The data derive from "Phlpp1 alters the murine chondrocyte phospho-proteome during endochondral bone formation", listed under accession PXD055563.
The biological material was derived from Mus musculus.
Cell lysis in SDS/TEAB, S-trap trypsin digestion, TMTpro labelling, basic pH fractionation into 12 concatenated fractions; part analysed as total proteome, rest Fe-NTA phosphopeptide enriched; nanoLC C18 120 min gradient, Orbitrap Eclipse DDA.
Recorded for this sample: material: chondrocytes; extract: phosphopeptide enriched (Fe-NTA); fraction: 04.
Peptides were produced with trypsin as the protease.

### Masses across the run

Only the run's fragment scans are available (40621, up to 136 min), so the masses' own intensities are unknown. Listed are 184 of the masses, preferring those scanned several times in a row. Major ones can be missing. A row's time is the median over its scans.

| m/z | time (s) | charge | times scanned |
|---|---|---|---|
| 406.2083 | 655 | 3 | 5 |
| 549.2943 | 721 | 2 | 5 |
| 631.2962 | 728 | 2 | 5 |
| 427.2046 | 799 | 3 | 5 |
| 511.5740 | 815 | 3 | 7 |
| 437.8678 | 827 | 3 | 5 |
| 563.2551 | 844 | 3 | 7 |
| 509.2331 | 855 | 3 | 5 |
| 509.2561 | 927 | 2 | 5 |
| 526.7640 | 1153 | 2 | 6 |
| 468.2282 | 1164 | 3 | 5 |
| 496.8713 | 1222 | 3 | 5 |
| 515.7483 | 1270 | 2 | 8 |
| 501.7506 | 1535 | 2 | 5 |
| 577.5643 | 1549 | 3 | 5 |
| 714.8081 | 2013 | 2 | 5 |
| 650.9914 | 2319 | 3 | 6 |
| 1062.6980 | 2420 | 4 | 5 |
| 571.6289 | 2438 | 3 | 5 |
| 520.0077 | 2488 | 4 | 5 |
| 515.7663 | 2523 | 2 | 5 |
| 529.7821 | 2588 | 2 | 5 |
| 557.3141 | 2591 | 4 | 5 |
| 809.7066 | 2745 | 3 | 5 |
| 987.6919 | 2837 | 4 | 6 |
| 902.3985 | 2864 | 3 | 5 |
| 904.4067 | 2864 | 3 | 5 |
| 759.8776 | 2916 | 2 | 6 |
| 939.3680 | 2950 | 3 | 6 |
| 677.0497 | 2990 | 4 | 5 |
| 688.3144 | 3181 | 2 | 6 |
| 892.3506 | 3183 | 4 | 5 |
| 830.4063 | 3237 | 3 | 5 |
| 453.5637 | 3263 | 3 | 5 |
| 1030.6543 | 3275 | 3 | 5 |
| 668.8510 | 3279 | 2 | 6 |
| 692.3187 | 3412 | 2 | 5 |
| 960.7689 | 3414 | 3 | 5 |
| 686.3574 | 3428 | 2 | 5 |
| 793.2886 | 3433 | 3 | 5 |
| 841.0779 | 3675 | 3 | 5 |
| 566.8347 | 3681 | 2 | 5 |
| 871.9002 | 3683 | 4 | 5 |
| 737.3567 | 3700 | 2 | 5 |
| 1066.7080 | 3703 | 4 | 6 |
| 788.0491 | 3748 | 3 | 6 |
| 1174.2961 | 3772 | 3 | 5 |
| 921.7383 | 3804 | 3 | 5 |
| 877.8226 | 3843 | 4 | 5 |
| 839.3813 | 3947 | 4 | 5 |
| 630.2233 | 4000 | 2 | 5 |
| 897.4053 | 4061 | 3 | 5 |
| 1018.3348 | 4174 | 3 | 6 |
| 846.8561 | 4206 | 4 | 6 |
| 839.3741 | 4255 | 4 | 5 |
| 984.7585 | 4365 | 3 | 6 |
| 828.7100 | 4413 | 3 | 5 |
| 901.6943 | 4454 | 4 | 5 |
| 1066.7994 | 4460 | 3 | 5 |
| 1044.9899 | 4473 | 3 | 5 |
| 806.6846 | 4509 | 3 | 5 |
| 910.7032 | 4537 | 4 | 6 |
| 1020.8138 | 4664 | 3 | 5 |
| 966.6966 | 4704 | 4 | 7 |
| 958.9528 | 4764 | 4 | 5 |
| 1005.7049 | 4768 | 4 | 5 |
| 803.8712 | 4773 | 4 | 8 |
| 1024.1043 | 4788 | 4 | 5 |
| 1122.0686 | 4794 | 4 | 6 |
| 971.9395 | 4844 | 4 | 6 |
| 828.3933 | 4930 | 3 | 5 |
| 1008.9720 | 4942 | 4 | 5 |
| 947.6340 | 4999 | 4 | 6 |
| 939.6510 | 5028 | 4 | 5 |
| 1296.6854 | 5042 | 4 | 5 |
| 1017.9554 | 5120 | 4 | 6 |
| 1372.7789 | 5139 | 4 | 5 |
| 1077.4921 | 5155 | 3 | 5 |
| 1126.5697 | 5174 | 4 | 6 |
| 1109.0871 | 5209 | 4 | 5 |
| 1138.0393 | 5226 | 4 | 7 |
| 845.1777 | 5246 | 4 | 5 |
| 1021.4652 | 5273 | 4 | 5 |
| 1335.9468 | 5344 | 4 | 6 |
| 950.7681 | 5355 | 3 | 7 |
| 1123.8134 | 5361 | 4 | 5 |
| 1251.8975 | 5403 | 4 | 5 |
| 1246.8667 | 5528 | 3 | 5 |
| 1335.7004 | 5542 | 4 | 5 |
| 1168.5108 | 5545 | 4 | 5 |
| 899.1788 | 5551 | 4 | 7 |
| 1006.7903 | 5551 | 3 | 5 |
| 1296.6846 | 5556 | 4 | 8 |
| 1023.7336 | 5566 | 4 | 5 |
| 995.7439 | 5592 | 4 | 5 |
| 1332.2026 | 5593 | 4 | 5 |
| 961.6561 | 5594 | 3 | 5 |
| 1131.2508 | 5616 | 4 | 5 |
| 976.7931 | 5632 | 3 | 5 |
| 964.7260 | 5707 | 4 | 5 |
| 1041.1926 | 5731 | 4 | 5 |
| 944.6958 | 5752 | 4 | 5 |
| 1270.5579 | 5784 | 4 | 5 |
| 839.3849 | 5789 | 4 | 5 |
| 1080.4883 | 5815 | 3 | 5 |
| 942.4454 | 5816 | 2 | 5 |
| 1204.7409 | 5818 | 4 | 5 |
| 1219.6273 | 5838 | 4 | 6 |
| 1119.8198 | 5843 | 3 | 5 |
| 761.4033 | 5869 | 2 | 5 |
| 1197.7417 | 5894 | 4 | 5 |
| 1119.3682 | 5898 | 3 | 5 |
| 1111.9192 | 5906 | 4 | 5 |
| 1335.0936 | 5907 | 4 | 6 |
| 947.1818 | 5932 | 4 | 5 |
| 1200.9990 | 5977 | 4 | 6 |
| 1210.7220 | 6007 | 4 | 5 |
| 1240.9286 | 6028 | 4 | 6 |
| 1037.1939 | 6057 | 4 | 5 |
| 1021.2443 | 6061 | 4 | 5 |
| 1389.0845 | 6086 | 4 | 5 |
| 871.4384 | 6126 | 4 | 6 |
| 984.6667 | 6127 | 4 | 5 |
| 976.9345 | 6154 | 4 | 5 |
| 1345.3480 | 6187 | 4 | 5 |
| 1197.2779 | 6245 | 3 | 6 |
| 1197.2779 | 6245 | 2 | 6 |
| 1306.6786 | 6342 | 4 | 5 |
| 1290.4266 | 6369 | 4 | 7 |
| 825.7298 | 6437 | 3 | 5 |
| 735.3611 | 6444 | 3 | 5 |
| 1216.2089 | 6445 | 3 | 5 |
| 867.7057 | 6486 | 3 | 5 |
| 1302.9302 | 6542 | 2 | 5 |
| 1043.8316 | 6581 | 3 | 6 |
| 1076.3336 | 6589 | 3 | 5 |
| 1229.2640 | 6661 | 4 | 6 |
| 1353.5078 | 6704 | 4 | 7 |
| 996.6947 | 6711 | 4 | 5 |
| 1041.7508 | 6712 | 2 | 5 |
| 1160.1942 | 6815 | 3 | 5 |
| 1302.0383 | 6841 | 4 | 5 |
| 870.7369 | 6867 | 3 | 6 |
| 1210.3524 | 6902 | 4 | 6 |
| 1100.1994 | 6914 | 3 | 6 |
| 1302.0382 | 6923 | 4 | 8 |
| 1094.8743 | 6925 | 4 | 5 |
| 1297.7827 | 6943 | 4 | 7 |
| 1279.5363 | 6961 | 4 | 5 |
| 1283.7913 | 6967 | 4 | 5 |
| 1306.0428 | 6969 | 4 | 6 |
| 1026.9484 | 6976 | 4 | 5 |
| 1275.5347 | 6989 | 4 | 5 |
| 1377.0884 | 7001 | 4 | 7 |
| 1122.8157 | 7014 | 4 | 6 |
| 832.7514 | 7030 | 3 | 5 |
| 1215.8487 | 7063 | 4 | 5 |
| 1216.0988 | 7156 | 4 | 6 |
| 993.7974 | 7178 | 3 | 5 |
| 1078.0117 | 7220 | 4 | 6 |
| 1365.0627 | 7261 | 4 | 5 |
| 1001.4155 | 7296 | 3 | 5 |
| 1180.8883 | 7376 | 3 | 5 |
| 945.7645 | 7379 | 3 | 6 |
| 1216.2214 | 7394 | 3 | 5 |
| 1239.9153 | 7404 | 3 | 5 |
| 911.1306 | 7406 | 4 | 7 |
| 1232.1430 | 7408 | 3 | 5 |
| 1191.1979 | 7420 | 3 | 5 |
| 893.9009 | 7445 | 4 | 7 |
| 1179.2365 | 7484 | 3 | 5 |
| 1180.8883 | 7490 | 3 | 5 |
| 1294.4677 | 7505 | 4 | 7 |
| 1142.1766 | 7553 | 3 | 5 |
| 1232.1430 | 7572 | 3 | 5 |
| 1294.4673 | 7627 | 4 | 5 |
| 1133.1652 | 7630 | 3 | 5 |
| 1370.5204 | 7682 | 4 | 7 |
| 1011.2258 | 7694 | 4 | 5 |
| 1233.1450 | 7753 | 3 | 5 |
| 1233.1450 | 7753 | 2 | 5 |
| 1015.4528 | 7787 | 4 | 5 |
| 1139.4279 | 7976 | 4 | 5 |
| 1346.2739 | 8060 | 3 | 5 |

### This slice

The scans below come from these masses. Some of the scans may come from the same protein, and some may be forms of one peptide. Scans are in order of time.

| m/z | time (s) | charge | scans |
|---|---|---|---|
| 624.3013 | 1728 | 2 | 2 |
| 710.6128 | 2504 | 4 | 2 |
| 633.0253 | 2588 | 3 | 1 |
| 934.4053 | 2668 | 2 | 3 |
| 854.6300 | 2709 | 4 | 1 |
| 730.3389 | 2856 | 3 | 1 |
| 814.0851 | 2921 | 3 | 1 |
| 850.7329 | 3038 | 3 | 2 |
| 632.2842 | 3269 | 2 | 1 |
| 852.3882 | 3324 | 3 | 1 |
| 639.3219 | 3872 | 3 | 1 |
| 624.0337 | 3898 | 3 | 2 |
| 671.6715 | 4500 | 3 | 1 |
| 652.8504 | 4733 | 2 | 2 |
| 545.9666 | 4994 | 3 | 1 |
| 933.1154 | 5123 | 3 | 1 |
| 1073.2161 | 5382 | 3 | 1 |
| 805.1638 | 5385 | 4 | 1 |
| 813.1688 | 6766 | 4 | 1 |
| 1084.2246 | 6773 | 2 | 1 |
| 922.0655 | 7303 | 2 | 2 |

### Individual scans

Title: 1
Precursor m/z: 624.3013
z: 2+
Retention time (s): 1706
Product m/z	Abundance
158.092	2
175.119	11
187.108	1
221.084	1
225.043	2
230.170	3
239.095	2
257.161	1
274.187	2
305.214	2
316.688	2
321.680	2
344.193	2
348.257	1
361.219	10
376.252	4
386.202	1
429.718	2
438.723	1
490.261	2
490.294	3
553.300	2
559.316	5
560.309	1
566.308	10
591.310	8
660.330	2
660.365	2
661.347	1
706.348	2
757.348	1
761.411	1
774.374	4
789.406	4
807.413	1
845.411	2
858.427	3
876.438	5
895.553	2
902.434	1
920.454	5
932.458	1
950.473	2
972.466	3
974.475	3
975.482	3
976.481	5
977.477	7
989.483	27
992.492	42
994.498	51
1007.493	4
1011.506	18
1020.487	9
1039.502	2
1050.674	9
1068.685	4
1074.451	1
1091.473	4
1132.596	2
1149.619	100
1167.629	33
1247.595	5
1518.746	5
Match: (tmtpro)-ANS(ph)TESVR
How sure: 90%
Other candidates: nothing close
From: Neogenin (Neo1, P97798)
Assigned peaks:
* 158.09 = y1-17
* 175.12 = y1
* 257.16 = y2-17
* 274.19 = y2
* 305.21 = whole tag
* 344.19 = y3-17
* 348.26 = a1
* 361.22 = y3
* 376.25 = b1
* 490.26 = y4
* 490.29 = b2
* 559.32 = b3-98
* 591.31 = y5
* 660.33 = y6-98
* 660.37 = b4-98
* 774.37 = y7-98
* 789.41 = b5-98
* 876.44 = b6-98
* 1247.60 = parent

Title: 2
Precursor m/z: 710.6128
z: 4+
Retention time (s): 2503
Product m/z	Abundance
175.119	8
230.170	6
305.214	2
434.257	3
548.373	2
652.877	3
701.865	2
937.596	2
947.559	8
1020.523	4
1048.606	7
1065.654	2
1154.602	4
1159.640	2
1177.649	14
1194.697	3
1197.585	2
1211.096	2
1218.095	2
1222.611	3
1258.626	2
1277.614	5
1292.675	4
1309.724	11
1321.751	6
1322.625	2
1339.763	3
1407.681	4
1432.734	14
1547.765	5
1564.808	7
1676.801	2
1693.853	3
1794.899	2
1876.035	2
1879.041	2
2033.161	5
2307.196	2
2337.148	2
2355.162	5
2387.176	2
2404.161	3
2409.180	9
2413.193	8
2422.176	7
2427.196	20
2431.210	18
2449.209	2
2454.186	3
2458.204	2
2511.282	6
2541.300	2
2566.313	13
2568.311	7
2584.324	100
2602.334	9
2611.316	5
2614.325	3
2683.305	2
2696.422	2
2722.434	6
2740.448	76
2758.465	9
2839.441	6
Match: (tmtpro)-EK(tmtpro)AQEDAS(ph)DETPK(tmtpro)QDR
How sure: 99%
Other candidates: nothing close
From: Sushi domain containing 5 (Susd5, G3UW60)
Assigned peaks:
* 175.12 = y1
* 305.21 = whole tag
* 434.26 = b1
* 937.60 = b3
* 947.56 = y5
* 1048.61 = y6
* 1065.65 = b4
* 1154.60 = y15-98(2+)
* 1159.64 = y7-18
* 1177.65 = y7
* 1194.70 = b5
* 1292.68 = y8
* 1309.72 = b6
* 1432.73 = y10-98
* 1547.77 = b8
* 1564.81 = b9-98
* 1676.80 = y12-98
* 1693.85 = b10-98
* 1794.90 = b11-98
* 2839.44 = parent

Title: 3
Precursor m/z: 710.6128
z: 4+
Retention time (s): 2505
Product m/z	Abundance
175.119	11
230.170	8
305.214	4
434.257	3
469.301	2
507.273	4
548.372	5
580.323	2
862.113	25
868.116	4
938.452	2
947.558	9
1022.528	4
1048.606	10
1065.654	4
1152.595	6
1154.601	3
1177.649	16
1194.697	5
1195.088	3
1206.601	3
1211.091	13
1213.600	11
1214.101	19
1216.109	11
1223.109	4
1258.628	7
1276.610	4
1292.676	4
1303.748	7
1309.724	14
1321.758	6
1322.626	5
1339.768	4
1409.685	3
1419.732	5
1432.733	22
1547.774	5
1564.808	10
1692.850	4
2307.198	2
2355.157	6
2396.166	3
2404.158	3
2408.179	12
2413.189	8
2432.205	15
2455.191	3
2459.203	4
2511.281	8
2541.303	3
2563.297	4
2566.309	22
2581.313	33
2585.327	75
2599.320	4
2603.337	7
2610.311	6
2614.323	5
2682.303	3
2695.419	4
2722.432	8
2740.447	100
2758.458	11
Same precursor as scan 2 and at about the same time. Recurring here: scan 2's b4, b5, b6, y1, y5, y6, y7 and y8.
Match: (tmtpro)-EK(tmtpro)AQEDAS(ph)DETPK(tmtpro)QDR
How sure: 99%
Other candidates: nothing close
From: Sushi domain containing 5 (Susd5, G3UW60)
Assigned peaks:
* 175.12 = y1
* 305.21 = whole tag
* 434.26 = b1
* 469.30 = b3(2+)
* 580.32 = y7-18(2+)
* 938.45 = y14-98(2+)
* 947.56 = y5
* 1048.61 = y6
* 1065.65 = b4
* 1154.60 = y15-98(2+)
* 1177.65 = y7
* 1194.70 = b5
* 1195.09 = y15-17(2+)
* 1292.68 = y8
* 1309.72 = b6
* 1432.73 = y10-98
* 1564.81 = b9-98

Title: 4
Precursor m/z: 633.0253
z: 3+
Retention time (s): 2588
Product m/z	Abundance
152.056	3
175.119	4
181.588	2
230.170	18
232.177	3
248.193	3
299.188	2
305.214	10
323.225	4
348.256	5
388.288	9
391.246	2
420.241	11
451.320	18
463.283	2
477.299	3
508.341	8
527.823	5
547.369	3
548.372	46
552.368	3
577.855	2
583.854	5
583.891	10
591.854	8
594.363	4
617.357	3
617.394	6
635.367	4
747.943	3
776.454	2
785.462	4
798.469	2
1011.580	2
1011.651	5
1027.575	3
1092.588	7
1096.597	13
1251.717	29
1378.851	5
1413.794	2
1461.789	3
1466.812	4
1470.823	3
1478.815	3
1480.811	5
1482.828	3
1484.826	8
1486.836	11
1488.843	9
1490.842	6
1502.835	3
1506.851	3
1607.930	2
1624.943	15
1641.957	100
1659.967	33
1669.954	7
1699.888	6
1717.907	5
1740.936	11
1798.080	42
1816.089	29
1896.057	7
Match: (tmtpro)-DK(tmtpro)TTQS(ph)PK(tmtpro)
How sure: 99%
Other candidates: nothing close
From: Zinc finger (CCCH type), RNA binding motif and serine/arginine rich 2 (Zrsr2, B1B0E8)
Assigned peaks:
* 305.21 = whole tag
* 420.24 = b1
* 451.32 = y1
* 477.30 = b3(2+)
* 527.82 = b4(2+)
* 548.37 = y2
* 591.85 = b5(2+)
* 617.39 = y3-98
* 1251.72 = b6-98

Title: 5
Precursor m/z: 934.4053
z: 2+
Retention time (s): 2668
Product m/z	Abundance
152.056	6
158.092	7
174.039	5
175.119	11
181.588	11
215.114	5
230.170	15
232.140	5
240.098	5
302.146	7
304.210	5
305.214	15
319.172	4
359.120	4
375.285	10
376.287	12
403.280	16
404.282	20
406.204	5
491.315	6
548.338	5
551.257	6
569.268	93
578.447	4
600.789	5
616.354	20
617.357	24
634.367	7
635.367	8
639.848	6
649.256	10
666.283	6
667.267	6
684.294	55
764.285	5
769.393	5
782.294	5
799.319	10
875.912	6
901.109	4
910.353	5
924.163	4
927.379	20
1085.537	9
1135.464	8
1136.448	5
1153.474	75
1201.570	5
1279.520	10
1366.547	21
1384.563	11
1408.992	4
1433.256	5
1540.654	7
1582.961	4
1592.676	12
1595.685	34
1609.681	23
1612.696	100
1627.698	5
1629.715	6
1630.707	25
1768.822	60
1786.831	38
Match: (tmtpro)-VSGS(ph)PEQDDYSSGR
How sure: 99%
Other candidates: nothing close
From: RNA-binding protein 45 (Rbm45, Q8BHN5)
Assigned peaks:
* 158.09 = y1-17
* 175.12 = y1
* 215.11 = y2-17
* 232.14 = y2
* 302.15 = y3-17
* 305.21 = whole tag
* 319.17 = y3
* 359.12 = int QDD
* 376.29 = a1
* 404.28 = b1
* 406.20 = y4
* 491.32 = b2
* 548.34 = b3
* 551.26 = y5-18
* 569.27 = y5
* 617.36 = b4-98
* 666.28 = y6-18
* 667.27 = y6-17
* 684.29 = y6
* 782.29 = y7-17
* 799.32 = y7
* 910.35 = y8-17
* 927.38 = y8
* 1135.46 = y10-18
* 1136.45 = y10-17
* 1153.47 = y10
* 1201.57 = b9-98
* 1279.52 = y12-98
* 1366.55 = y13-98

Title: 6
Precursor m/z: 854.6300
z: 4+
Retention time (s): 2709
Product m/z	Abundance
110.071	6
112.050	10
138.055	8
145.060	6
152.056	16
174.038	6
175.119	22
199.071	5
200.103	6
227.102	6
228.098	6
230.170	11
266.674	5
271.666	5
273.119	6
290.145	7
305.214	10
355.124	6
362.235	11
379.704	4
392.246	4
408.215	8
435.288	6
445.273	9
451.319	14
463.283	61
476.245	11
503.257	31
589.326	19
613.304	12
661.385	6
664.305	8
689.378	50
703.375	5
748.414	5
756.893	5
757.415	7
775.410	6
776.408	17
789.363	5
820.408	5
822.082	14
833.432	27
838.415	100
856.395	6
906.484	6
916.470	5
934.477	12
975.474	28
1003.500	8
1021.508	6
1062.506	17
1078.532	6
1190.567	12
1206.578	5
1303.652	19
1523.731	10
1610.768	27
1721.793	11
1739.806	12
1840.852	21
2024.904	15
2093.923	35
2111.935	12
Match: (tmtpro)-GTPESGTSGQSS(ph)DTESGYLQSHPQHSVDR
How sure: 60%
Other candidates: (tmtpro)-GTPESGTSGQS(ph)SDTESGYLQSHPQHSVDR (confidence 35%)
From: Zinc finger and BTB domain-containing protein 20 (Zbtb20, Q8K0L9)
Assigned peaks, taking the likeliest candidate:
* 110.07 = Imm-H
* 145.06 = int SG
* 175.12 = y1
* 227.10 = int PE
* 273.12 = y2-17
* 290.15 = y2
* 305.21 = whole tag
* 362.24 = b1
* 435.29 = a2
* 445.27 = b2-18
* 463.28 = b2
* 476.25 = y4
* 613.30 = y5
* 661.39 = a4
* 664.31 = int PQHSVD
* 689.38 = b4
* 748.41 = a5
* 776.41 = b5
* 820.41 = y7-18
* 833.43 = b6
* 838.42 = y7
* 906.48 = a7
* 916.47 = b7-18
* 934.48 = b7
* 975.47 = y8
* 1003.50 = b8-18
* 1021.51 = b8
* 1062.51 = y9
* 1078.53 = b9
* 1190.57 = y10
* 1303.65 = y11
* 1523.73 = y13
* 1610.77 = y14
* 1721.79 = y15-18
* 1739.81 = y15
* 1840.85 = y16
* 2024.90 = y18-98
* 2111.94 = y19-98

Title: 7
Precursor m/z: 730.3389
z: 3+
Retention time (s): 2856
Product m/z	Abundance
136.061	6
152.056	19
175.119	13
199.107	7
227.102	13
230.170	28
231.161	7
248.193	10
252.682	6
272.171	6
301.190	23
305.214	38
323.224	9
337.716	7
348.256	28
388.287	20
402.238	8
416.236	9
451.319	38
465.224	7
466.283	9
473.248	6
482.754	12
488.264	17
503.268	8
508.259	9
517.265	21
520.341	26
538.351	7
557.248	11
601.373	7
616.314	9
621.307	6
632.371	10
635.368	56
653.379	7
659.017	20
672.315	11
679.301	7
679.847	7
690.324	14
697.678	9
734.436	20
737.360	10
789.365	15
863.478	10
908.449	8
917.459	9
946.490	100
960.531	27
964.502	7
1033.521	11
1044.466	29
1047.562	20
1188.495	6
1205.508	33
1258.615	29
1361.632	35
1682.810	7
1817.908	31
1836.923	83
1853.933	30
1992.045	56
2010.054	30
Match: (tmtpro)-RAS(ph)TEDSPEVDS(ph)K(tmtpro)
How sure: 98%
Other candidates: nothing close
From: Transient receptor potential cation channel subfamily M member 7 (Trpm7, Q923J1)
Assigned peaks:
* 231.16 = b1(2+)
* 301.19 = b3-98(2+)
* 305.21 = whole tag
* 416.24 = b5-98(2+)
* 451.32 = y1
* 465.22 = b5(2+)
* 517.27 = b7-98(2+)
* 520.34 = y2-98
* 557.25 = b7-18(2+)
* 601.37 = b3-98
* 635.37 = y3-98
* 679.30 = b9(2+)
* 679.85 = b10-98(2+)
* 697.68 = parent-98(3+)
* 734.44 = y4-98
* 737.36 = b11-98(2+)
* 863.48 = y5-98
* 946.49 = b6-98
* 960.53 = y6-98
* 1033.52 = b7-98
* 1044.47 = b6
* 1047.56 = y7-98

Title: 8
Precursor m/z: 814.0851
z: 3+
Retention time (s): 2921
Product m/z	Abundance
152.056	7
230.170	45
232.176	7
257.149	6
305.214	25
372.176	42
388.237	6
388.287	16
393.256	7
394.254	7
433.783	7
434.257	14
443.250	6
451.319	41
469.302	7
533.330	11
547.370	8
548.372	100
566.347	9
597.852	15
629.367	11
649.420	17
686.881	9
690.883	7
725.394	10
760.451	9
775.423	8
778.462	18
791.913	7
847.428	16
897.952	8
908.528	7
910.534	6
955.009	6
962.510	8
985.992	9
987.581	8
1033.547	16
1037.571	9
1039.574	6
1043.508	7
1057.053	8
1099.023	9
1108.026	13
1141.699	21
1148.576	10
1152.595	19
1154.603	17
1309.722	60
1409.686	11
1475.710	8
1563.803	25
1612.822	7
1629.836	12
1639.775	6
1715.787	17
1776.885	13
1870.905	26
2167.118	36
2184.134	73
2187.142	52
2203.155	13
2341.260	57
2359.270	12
Compared with scan 2, this peptide measures about 399.19 Da lighter. Shared peaks include scan 2's b1 and b6. Moved by the same mass: scan 2's y5 to 548.37 (y2 here), y6 to 649.42 (y3 here), y7 to 778.46 (y4 here).
Match: (tmtpro)-EK(tmtpro)AQEDAS(ph)DETPK(tmtpro)
How sure: 99%
Other candidates: nothing close
From: Sushi domain containing 5 (Susd5, G3UW60)
Assigned peaks:
* 305.21 = whole tag
* 433.78 = b2(2+)
* 434.26 = b1
* 451.32 = y1
* 469.30 = b3(2+)
* 533.33 = b4(2+)
* 548.37 = y2
* 597.85 = b5(2+)
* 649.42 = y3
* 690.88 = b7(2+)
* 725.39 = b8-98(2+)
* 760.45 = y4-18
* 778.46 = y4
* 847.43 = b10-98(2+)
* 897.95 = b11-98(2+)
* 955.01 = y12-98(2+)
* 962.51 = y6-98
* 1033.55 = y7-98
* 1148.58 = y8-98
* 1309.72 = b6

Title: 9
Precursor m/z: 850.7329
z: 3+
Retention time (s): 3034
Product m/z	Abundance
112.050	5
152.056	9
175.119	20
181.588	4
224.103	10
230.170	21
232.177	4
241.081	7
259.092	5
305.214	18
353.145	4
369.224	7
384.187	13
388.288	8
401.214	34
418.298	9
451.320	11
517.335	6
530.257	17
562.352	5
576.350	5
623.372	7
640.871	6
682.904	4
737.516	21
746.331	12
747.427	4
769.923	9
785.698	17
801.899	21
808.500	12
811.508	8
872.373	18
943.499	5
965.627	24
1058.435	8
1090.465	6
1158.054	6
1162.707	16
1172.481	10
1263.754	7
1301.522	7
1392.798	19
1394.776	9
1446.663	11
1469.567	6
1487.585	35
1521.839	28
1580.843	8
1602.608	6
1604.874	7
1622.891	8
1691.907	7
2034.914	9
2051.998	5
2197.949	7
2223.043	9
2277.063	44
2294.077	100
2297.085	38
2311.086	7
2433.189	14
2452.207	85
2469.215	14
Match: (tmtpro)-LK(tmtpro)DGEENGEGS(ph)SEEPER
How sure: 95%
Other candidates: nothing close
From: snRNA-activating protein complex subunit 1 (Snapc1, Q8K0S9)
Assigned peaks:
* 175.12 = y1
* 305.21 = whole tag
* 384.19 = y3-17
* 401.21 = y3
* 418.30 = b1
* 530.26 = y4
* 576.35 = b5(2+)
* 640.87 = b6(2+)
* 746.33 = y6
* 872.37 = y8-98
* 965.63 = b3
* 1058.44 = y10-98
* 1172.48 = y11-98
* 1301.52 = y12-98
* 1394.78 = b7
* 1487.59 = y14-98
* 1580.84 = b9
* 1602.61 = y15-98
* 2034.91 = y16-98
* 2052.00 = b14-98

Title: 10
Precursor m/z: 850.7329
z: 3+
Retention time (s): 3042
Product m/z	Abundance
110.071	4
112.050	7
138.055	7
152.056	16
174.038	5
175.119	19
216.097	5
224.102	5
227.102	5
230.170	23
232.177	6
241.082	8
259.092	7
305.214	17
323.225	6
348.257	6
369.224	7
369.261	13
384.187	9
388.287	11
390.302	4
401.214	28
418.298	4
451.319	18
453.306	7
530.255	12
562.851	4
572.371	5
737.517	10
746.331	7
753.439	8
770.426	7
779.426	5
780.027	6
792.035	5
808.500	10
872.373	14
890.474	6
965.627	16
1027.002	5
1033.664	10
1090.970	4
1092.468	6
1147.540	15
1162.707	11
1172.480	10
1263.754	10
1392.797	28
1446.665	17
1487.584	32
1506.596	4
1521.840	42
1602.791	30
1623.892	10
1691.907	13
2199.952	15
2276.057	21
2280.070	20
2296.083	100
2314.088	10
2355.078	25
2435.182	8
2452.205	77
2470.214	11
The same precursor as scan 9 and at about the same time. The peaks in common include scan 9's b1, b3, y1, y3, y4 and y6.
Match: (tmtpro)-LK(tmtpro)DGEENGEGS(ph)SEEPER
How sure: 95%
Other candidates: nothing close
From: snRNA-activating protein complex subunit 1 (Snapc1, Q8K0S9)
Assigned peaks:
* 175.12 = y1
* 305.21 = whole tag
* 384.19 = y3-17
* 390.30 = a1
* 401.21 = y3
* 418.30 = b1
* 530.26 = y4
* 746.33 = y6
* 872.37 = y8-98
* 965.63 = b3
* 1172.48 = y11-98
* 1487.58 = y14-98

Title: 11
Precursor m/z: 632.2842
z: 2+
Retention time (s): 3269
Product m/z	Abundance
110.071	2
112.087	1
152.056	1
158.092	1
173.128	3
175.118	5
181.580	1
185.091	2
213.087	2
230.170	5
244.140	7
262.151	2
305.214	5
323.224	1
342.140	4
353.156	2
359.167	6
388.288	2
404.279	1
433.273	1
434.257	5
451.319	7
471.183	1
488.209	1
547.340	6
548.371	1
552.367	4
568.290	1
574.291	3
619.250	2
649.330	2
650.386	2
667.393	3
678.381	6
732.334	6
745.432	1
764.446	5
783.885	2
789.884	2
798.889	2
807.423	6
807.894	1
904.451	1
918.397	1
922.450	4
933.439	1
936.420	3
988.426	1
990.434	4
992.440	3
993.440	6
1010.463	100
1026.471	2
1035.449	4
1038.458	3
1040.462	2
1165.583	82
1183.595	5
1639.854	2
Match: (tmtpro)-ELMEDS(ph)R
How sure: 99%
Other candidates: nothing close
From: Sushi domain containing 5 (Susd5, G3UW60)
Assigned peaks:
* 112.09 = Imm-R-17
* 158.09 = y1-17
* 175.12 = y1
* 244.14 = y2-98
* 305.21 = whole tag
* 359.17 = y3-98
* 434.26 = b1
* 488.21 = y4-98
* 547.34 = b2
* 619.25 = y5-98
* 650.39 = a3
* 678.38 = b3
* 732.33 = y6-98
* 807.42 = b4
* 922.45 = b5

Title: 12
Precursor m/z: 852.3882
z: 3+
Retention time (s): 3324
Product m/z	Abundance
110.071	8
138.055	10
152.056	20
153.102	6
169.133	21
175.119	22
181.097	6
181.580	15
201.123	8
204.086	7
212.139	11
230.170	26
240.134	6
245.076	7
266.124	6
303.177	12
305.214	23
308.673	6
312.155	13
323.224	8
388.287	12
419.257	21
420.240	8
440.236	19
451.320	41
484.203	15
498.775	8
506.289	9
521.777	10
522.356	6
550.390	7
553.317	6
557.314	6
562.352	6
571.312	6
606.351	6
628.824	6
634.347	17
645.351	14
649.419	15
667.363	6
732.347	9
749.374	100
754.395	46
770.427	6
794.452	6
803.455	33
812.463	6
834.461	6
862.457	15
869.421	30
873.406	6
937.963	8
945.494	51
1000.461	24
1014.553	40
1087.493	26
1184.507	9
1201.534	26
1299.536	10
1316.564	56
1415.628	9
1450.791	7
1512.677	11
Match: (tmtpro)-NSQDIT(ph)PVDNSMDSNIHQR
How sure: 99%
Other candidates: nothing close
From: Neogenin (Neo1, P97798)
Assigned peaks:
* 110.07 = Imm-H
* 175.12 = y1
* 266.12 = int HQ
* 303.18 = y2
* 305.21 = whole tag
* 312.16 = int PVD
* 419.26 = b1
* 440.24 = y3
* 506.29 = b2
* 553.32 = y4
* 606.35 = a3
* 634.35 = b3
* 667.36 = y5
* 732.35 = b4-17
* 749.37 = b4
* 754.40 = y6
* 834.46 = a5
* 862.46 = b5
* 869.42 = y7
* 945.49 = b6-98
* 1000.46 = y8
* 1087.49 = y9
* 1184.51 = y10-17
* 1201.53 = y10
* 1299.54 = y11-17
* 1316.56 = y11
* 1415.63 = y12
* 1512.68 = y13

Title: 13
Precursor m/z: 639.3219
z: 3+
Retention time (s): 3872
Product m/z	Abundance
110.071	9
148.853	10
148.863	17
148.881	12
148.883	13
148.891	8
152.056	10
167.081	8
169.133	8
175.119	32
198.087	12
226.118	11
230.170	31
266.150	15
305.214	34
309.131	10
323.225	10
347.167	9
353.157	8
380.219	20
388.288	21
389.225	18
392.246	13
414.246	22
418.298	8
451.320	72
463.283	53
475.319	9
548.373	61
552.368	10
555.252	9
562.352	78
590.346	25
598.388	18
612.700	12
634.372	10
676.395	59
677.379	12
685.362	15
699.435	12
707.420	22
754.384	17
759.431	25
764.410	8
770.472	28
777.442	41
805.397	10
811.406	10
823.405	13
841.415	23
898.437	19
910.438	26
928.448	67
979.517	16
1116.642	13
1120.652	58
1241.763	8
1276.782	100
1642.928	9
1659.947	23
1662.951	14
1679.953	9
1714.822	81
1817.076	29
Match: (tmtpro)-SAVNTLSSS(ph)LPQGDR
How sure: 90%
Other candidates: (tmtpro)-SAVNTLSS(ph)SLPQGDR (confidence 10%)
From: Transient receptor potential cation channel subfamily M member 7 (Trpm7, Q923J1)
Assigned peaks, taking the likeliest candidate:
* 175.12 = y1
* 305.21 = whole tag
* 347.17 = y3
* 392.25 = b1
* 463.28 = b2
* 555.25 = y5-17
* 562.35 = b3
* 676.40 = b4
* 685.36 = y6
* 754.38 = y7-98
* 759.43 = b5-18
* 777.44 = b5
* 841.42 = y8-98
* 928.45 = y9-98

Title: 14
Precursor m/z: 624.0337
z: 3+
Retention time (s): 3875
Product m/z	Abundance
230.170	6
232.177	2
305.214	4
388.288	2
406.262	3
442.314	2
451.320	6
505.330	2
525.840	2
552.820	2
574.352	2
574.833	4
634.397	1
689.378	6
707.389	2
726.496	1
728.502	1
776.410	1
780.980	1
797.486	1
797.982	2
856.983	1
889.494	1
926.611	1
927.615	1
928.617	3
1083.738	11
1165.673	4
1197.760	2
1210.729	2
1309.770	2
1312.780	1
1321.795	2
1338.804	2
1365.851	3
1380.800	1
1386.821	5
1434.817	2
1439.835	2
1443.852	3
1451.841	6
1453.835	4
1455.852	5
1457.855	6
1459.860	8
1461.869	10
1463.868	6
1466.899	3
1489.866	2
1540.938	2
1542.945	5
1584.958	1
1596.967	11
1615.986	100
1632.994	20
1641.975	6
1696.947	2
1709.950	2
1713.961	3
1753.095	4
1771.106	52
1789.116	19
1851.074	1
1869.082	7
Match: (tmtpro)-TVS(ph)DSIK(tmtpro)K(tmtpro)
How sure: 75%
Other candidates: (tmtpro)-TVSDS(ph)IK(tmtpro)K(tmtpro) (confidence 15%)
From: Talin-1 (Tln1, P26039)
Assigned peaks, taking the likeliest candidate:
* 305.21 = whole tag
* 406.26 = b1
* 442.31 = y2(2+)
* 451.32 = y1
* 505.33 = b2
* 574.35 = b3-98
* 634.40 = y6-98(2+)
* 689.38 = b4-98
* 776.41 = b5-98
* 889.49 = b6-98
* 1083.74 = y4
* 1321.80 = b7-98

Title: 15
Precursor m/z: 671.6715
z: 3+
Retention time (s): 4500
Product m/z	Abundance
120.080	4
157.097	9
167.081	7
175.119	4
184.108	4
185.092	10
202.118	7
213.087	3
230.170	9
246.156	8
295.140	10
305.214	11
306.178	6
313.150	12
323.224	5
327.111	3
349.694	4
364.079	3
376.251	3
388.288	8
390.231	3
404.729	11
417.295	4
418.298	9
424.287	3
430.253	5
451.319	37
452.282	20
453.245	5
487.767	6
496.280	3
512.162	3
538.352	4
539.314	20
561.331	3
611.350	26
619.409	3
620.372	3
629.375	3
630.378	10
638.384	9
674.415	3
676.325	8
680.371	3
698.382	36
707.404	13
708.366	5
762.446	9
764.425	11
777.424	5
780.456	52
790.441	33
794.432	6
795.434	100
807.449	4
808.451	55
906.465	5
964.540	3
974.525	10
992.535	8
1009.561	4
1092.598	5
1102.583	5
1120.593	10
Match: (tmtpro)-FSVS(ph)TPSQPSC(cam)K(tmtpro)
How sure: 60%
Other candidates: (tmtpro)-FSVST(ph)PSQPSC(cam)K(tmtpro) (confidence 35%)
From: Transient receptor potential cation channel subfamily M member 7 (Trpm7, Q923J1)
Assigned peaks, taking the likeliest candidate:
* 120.08 = Imm-F
* 157.10 = int PS-28
* 167.08 = int PS-18
* 185.09 = int PS
* 295.14 = int PSQ-18
* 305.21 = whole tag
* 306.18 = y2(2+)
* 313.15 = int PSQ
* 349.69 = y3(2+)
* 424.29 = a1
* 451.32 = y1
* 452.28 = b1
* 453.25 = y5-18(2+)
* 539.31 = b2
* 611.35 = y2
* 620.37 = b3-18
* 638.38 = b3
* 680.37 = y3-18
* 698.38 = y3
* 707.40 = b4-98
* 777.42 = y4-18
* 795.43 = y4
* 808.45 = b5-98
* 906.47 = y5-17
* 992.54 = b7-98
* 1120.59 = b8-98

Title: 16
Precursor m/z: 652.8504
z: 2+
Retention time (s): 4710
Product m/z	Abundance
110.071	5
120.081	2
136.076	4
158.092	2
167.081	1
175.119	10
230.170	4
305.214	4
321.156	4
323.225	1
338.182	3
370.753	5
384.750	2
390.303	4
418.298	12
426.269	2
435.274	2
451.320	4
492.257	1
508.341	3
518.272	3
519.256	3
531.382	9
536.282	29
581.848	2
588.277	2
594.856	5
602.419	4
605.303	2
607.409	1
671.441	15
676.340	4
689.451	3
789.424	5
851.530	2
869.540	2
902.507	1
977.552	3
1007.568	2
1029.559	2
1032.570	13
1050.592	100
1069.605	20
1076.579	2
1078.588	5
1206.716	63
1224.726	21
Match: (tmtpro)-LLAS(ph)PTYR
How sure: 99%
Other candidates: nothing close
From: Ribosome biogenesis protein SLX9 homolog (Slx9, P58468)
Assigned peaks:
* 136.08 = Imm-Y
* 158.09 = y1-17
* 175.12 = y1
* 305.21 = whole tag
* 321.16 = y2-17
* 338.18 = y2
* 390.30 = a1
* 418.30 = b1
* 518.27 = y4-18
* 519.26 = y4-17
* 531.38 = b2
* 536.28 = y4
* 602.42 = b3
* 605.30 = y5-98
* 671.44 = b4-98
* 676.34 = y6-98
* 789.42 = y7-98
* 869.54 = b6-98

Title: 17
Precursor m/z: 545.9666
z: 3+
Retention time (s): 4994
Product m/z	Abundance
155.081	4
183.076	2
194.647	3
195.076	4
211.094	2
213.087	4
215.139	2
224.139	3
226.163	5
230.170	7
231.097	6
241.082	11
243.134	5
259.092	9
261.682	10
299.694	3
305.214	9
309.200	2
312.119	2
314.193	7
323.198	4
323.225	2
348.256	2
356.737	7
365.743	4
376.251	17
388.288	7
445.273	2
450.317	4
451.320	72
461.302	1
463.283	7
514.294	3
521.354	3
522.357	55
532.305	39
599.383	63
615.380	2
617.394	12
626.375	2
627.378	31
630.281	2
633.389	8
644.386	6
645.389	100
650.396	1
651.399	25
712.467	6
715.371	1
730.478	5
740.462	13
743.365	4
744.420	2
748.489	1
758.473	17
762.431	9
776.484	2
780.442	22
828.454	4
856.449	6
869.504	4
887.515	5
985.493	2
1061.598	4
Match: (tmtpro)-ASS(ph)LIEEAK(tmtpro)
How sure: 98%
Other candidates: nothing close
From: Talin-1 (Tln1, P26039)
Assigned peaks:
* 215.14 = int IE-28
* 226.16 = y1(2+)
* 231.10 = int EE-28
* 241.08 = int EE-18
* 243.13 = int IE
* 259.09 = int EE
* 261.68 = y2(2+)
* 305.21 = whole tag
* 348.26 = a1
* 376.25 = b1
* 445.27 = b2-18
* 451.32 = y1
* 463.28 = b2
* 522.36 = y2
* 532.31 = b3-98
* 630.28 = b3
* 633.39 = y3-18
* 645.39 = b4-98
* 651.40 = y3
* 715.37 = a4
* 743.37 = b4
* 758.47 = b5-98
* 762.43 = y4-18
* 780.44 = y4
* 828.45 = a5
* 856.45 = b5
* 887.52 = b6-98
* 985.49 = b6

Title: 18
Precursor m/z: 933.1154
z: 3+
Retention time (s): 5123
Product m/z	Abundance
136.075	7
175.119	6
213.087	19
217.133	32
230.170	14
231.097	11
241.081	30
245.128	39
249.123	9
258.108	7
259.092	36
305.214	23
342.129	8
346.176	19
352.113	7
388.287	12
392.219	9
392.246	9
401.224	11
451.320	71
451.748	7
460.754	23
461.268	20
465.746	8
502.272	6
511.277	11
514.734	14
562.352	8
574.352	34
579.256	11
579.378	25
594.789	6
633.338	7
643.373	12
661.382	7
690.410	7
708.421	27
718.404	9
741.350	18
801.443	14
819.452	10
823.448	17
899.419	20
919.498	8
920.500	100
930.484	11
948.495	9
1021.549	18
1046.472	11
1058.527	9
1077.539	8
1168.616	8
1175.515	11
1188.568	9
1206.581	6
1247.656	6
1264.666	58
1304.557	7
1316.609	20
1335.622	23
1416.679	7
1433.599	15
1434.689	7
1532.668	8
Match: (tmtpro)-SS(ph)ISGTEEEEVPFTPDEQK(tmtpro)
How sure: 95%
Other candidates: nothing close
From: Zinc finger protein 185 (Zfp185, G5E8W8)
Assigned peaks:
* 213.09 = int PD
* 217.13 = int PF-28
* 231.10 = int TE
* 241.08 = int EE-18
* 245.13 = int PF
* 249.12 = int FT
* 258.11 = int EQ
* 259.09 = int EE
* 305.21 = whole tag
* 342.13 = int PDE
* 346.18 = int PFT
* 392.25 = b1
* 451.32 = y1
* 451.75 = y5-18(2+)
* 460.75 = y5(2+)
* 461.27 = b2-98
* 502.27 = y6-18(2+)
* 511.28 = y6(2+)
* 562.35 = y2-17
* 574.35 = b3-98
* 579.38 = y2
* 633.34 = y8(2+)
* 661.38 = b4-98
* 690.41 = y3-18
* 708.42 = y3
* 718.40 = b5-98
* 741.35 = b4-18
* 819.45 = b6-98
* 823.45 = y4
* 899.42 = b6-18
* 920.50 = y5
* 948.50 = b7-98
* 1021.55 = y6
* 1046.47 = b7
* 1077.54 = b8-98
* 1168.62 = y7
* 1175.52 = b8
* 1206.58 = b9-98
* 1247.66 = y8-18
* 1304.56 = b9
* 1335.62 = b10-98
* 1433.60 = b10
* 1434.69 = b11-98
* 1532.67 = b11

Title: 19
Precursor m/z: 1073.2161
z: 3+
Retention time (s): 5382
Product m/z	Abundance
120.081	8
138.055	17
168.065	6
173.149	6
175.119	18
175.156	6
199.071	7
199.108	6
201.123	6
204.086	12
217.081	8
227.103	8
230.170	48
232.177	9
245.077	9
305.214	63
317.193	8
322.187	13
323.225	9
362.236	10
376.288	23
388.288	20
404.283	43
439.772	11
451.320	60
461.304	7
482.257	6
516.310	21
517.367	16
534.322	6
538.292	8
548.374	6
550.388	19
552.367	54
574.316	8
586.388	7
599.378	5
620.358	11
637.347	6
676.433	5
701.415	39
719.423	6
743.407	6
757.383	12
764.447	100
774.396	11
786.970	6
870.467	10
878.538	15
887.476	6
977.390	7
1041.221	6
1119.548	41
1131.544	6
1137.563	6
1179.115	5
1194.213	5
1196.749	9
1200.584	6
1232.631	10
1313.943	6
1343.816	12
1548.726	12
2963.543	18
Match: (tmtpro)-VISDS(ph)ESDIGGSDVEFK(tmtpro)PDTK(tmtpro)
How sure: 50%
Other candidates: (tmtpro)-VISDSES(ph)DIGGSDVEFK(tmtpro)PDTK(tmtpro) (confidence 20%); (tmtpro)-VIS(ph)DSESDIGGSDVEFK(tmtpro)PDTK(tmtpro) (confidence 20%); (tmtpro)-VISDSESDIGGS(ph)DVEFK(tmtpro)PDTK(tmtpro) (confidence 5%)
From: DNA mismatch repair protein Msh6 (Msh6, P54276)
Assigned peaks, taking the likeliest candidate:
* 120.08 = Imm-F
* 199.07 = int ES-18
* 201.12 = int IS
* 217.08 = int ES
* 305.21 = whole tag
* 376.29 = a1
* 404.28 = b1
* 451.32 = y1
* 517.37 = b2
* 552.37 = y2
* 586.39 = b3-18
* 701.42 = b4-18
* 719.42 = b4
* 764.45 = y4
* 1119.55 = b8-98
* 1196.75 = y5
* 1232.63 = b9-98
* 1343.82 = y6
* 1548.73 = b13-98

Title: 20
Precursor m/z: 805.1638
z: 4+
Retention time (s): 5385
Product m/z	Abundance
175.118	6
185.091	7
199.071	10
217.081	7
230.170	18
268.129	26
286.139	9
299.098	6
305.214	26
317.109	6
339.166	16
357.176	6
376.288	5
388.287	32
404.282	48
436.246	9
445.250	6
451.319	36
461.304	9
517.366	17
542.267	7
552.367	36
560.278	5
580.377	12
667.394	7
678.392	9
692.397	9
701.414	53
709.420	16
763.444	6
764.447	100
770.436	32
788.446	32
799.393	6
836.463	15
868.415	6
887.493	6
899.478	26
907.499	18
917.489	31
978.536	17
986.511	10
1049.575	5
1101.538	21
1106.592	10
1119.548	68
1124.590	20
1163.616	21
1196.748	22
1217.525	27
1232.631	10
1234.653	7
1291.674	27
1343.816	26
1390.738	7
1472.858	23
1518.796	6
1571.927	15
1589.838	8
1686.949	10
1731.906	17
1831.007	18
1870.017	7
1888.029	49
Match: (tmtpro)-VIS(ph)DSESDIGGSDVEFK(tmtpro)PDTK(tmtpro)
How sure: 98%
Other candidates: nothing close
From: DNA mismatch repair protein Msh6 (Msh6, P54276)
Assigned peaks:
* 199.07 = int SE-18
* 217.08 = int SE
* 286.14 = int DIG
* 305.21 = whole tag
* 317.11 = int GGSD
* 376.29 = a1
* 404.28 = b1
* 451.32 = y1
* 517.37 = b2
* 552.37 = y2
* 580.38 = int FK(tmtpro)
* 667.39 = y3
* 701.41 = b4-98
* 709.42 = int EFK(tmtpro)
* 764.45 = y4
* 788.45 = b5-98
* 799.39 = b4
* 868.42 = b5-18
* 887.49 = y10(2+)
* 907.50 = y11-17(2+)
* 917.49 = b6-98
* 1049.58 = y14-18(2+)
* 1119.55 = b8-98
* 1196.75 = y5
* 1217.53 = b8
* 1232.63 = b9-98
* 1343.82 = y6
* 1472.86 = y7
* 1571.93 = y8
* 1686.95 = y9
* 1831.01 = y11
* 1870.02 = y12-18
* 1888.03 = y12

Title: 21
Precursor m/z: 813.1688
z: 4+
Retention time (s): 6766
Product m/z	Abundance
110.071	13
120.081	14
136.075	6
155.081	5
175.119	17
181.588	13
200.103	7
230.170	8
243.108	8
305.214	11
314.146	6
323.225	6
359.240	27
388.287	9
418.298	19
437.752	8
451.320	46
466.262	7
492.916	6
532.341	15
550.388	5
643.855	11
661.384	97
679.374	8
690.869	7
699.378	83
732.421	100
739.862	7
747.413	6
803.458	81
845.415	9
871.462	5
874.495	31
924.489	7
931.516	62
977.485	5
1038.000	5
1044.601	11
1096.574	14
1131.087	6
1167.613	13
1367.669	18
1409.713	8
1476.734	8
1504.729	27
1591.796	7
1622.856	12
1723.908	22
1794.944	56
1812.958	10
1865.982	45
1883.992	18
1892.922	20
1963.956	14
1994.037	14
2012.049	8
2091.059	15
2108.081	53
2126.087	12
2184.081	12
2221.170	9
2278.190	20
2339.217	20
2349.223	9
Match: (tmtpro)-LNEAAAGLNQAATELVQASRGT(ph)PQDLAR
How sure: 70%
Other candidates: (tmtpro)-LNEAAAGLNQAATELVQAS(ph)RGTPQDLAR (confidence 30%)
From: Talin-1 (Tln1, P26039)
Assigned peaks, taking the likeliest candidate:
* 175.12 = y1
* 200.10 = int QA
* 243.11 = int NQ
* 305.21 = whole tag
* 314.15 = int NQA
* 359.24 = y3
* 418.30 = b1
* 532.34 = b2
* 661.38 = b3
* 690.87 = y13-98(2+)
* 699.38 = y6
* 732.42 = b4
* 739.86 = y13(2+)
* 747.41 = y14-98(2+)
* 803.46 = b5
* 874.50 = b6
* 931.52 = b7
* 1038.00 = y19-17(2+)
* 1044.60 = b8
* 1591.80 = y14
* 1622.86 = y15-98
* 1723.91 = y16-98
* 1794.94 = y17-98
* 1865.98 = y18-98
* 1892.92 = y17
* 1963.96 = y18
* 1994.04 = y19-98
* 2108.08 = y20-98
* 2221.17 = y21-98
* 2278.19 = y22-98
* 2349.22 = y23-98

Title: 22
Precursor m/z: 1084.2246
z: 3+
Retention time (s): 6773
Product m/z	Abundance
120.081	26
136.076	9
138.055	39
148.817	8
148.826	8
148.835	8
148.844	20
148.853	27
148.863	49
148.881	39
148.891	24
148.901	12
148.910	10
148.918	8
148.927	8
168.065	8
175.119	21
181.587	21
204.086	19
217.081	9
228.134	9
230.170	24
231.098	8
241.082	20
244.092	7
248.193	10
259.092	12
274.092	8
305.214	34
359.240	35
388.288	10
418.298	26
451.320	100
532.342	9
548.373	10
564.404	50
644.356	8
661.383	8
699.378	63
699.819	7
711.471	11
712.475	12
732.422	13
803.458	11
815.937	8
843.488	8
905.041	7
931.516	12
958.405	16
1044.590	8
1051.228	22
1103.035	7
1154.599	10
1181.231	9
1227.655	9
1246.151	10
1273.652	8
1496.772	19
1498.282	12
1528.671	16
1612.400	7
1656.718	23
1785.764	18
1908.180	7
Match: (tmtpro)-LNEAAAGLNQAATELVQASRGT(ph)PQDLAR selected as M+1
How sure: 50%
Other candidates: (tmtpro)-LNEAAAGLNQAAT(ph)ELVQASRGTPQDLAR selected as M+1 (confidence 25%); (tmtpro)-LNEAAAGLNQAATELVQAS(ph)RGTPQDLAR selected as M+1 (confidence 15%)
From: Talin-1 (Tln1, P26039)
Assigned peaks, taking the likeliest candidate:
* 175.12 = y1
* 305.21 = whole tag
* 359.24 = y3
* 418.30 = b1
* 532.34 = b2
* 644.36 = b3-17
* 661.38 = b3
* 699.38 = y6
* 732.42 = b4
* 803.46 = b5
* 931.52 = b7
* 1044.59 = b8
* 1051.23 = parent-98(3+)
* 1246.15 = y25-98(2+)

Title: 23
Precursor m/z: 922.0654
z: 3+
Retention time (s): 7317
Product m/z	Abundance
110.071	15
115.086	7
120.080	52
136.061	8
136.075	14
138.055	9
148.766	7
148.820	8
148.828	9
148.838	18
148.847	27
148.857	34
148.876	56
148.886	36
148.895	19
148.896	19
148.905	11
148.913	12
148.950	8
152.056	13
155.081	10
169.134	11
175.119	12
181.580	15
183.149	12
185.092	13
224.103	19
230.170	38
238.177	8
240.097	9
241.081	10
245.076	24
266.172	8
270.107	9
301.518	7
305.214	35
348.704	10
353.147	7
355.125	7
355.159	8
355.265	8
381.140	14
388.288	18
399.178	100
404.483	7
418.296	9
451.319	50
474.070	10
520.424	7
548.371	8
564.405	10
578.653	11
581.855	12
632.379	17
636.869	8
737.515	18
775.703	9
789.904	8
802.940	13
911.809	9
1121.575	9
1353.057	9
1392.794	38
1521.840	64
Match: unassigned

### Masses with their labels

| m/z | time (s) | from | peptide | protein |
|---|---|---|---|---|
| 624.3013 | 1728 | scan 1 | (tmtpro)-ANS(ph)TESVR | Neo1 |
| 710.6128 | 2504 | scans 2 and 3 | (tmtpro)-EK(tmtpro)AQEDAS(ph)DETPK(tmtpro)QDR | Susd5 |
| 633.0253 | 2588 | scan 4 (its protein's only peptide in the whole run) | (tmtpro)-DK(tmtpro)TTQS(ph)PK(tmtpro) | Zrsr2 (rests on one peptide) |
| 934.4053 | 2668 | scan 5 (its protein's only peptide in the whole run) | (tmtpro)-VSGS(ph)PEQDDYSSGR | Rbm45 (rests on one peptide) |
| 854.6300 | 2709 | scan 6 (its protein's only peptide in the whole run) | (tmtpro)-GTPESGTSGQSS(ph)DTESGYLQSHPQHSVDR (site uncertain) | Zbtb20 (rests on one peptide) |
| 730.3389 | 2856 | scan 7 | (tmtpro)-RAS(ph)TEDSPEVDS(ph)K(tmtpro) | Trpm7 |
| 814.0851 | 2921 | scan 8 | (tmtpro)-EK(tmtpro)AQEDAS(ph)DETPK(tmtpro) | Susd5 |
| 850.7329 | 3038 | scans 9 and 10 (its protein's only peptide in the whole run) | (tmtpro)-LK(tmtpro)DGEENGEGS(ph)SEEPER | Snapc1 (rests on one peptide) |
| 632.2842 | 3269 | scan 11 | (tmtpro)-ELMEDS(ph)R | Susd5 |
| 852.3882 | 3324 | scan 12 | (tmtpro)-NSQDIT(ph)PVDNSMDSNIHQR | Neo1 |
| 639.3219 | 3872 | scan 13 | (tmtpro)-SAVNTLSSS(ph)LPQGDR (site uncertain) | Trpm7 |
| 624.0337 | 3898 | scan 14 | (tmtpro)-TVS(ph)DSIK(tmtpro)K(tmtpro) (site uncertain) | Tln1 |
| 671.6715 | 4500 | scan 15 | (tmtpro)-FSVS(ph)TPSQPSC(cam)K(tmtpro) (site uncertain) | Trpm7 |
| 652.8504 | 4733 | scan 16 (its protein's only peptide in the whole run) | (tmtpro)-LLAS(ph)PTYR | Slx9 (rests on one peptide) |
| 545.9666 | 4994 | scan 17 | (tmtpro)-ASS(ph)LIEEAK(tmtpro) | Tln1 |
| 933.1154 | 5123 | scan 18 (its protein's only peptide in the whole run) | (tmtpro)-SS(ph)ISGTEEEEVPFTPDEQK(tmtpro) | Zfp185 (rests on one peptide) |
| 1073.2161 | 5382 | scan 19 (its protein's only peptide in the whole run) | (tmtpro)-VISDS(ph)ESDIGGSDVEFK(tmtpro)PDTK(tmtpro) (site uncertain) | Msh6 (rests on one peptide) |
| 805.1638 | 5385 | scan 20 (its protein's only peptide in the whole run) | (tmtpro)-VIS(ph)DSESDIGGSDVEFK(tmtpro)PDTK(tmtpro) | Msh6 (rests on one peptide) |
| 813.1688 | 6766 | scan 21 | (tmtpro)-LNEAAAGLNQAATELVQASRGT(ph)PQDLAR (site uncertain) | Tln1 |
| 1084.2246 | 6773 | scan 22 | (tmtpro)-LNEAAAGLNQAATELVQASRGT(ph)PQDLAR selected as M+1 (site uncertain) | Tln1 |
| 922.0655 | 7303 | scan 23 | unknown | - |

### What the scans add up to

- Scans 1 and 12: 2 peptides of Neogenin (Neo1, P97798). These scans cover residues 1224-1242 and 1328-1335 of its 1492 residues.
- Scans 2, 3, 8 and 11: 3 peptides of Sushi domain containing 5 (Susd5, G3UW60). These scans cover residues 218-224 and 230-245 of its 619 residues.
- Scans 7, 13 and 15: 3 peptides of Transient receptor potential cation channel subfamily M member 7 (Trpm7, Q923J1). These scans cover residues 1292-1306, 1400-1411 and 1500-1512 of its 1863 residues.
- Scans 14, 17, 21 and 22: 3 peptides of Talin-1 (Tln1, P26039). These scans cover residues 1162-1170, 1242-1269 and 1639-1646 of its 2541 residues.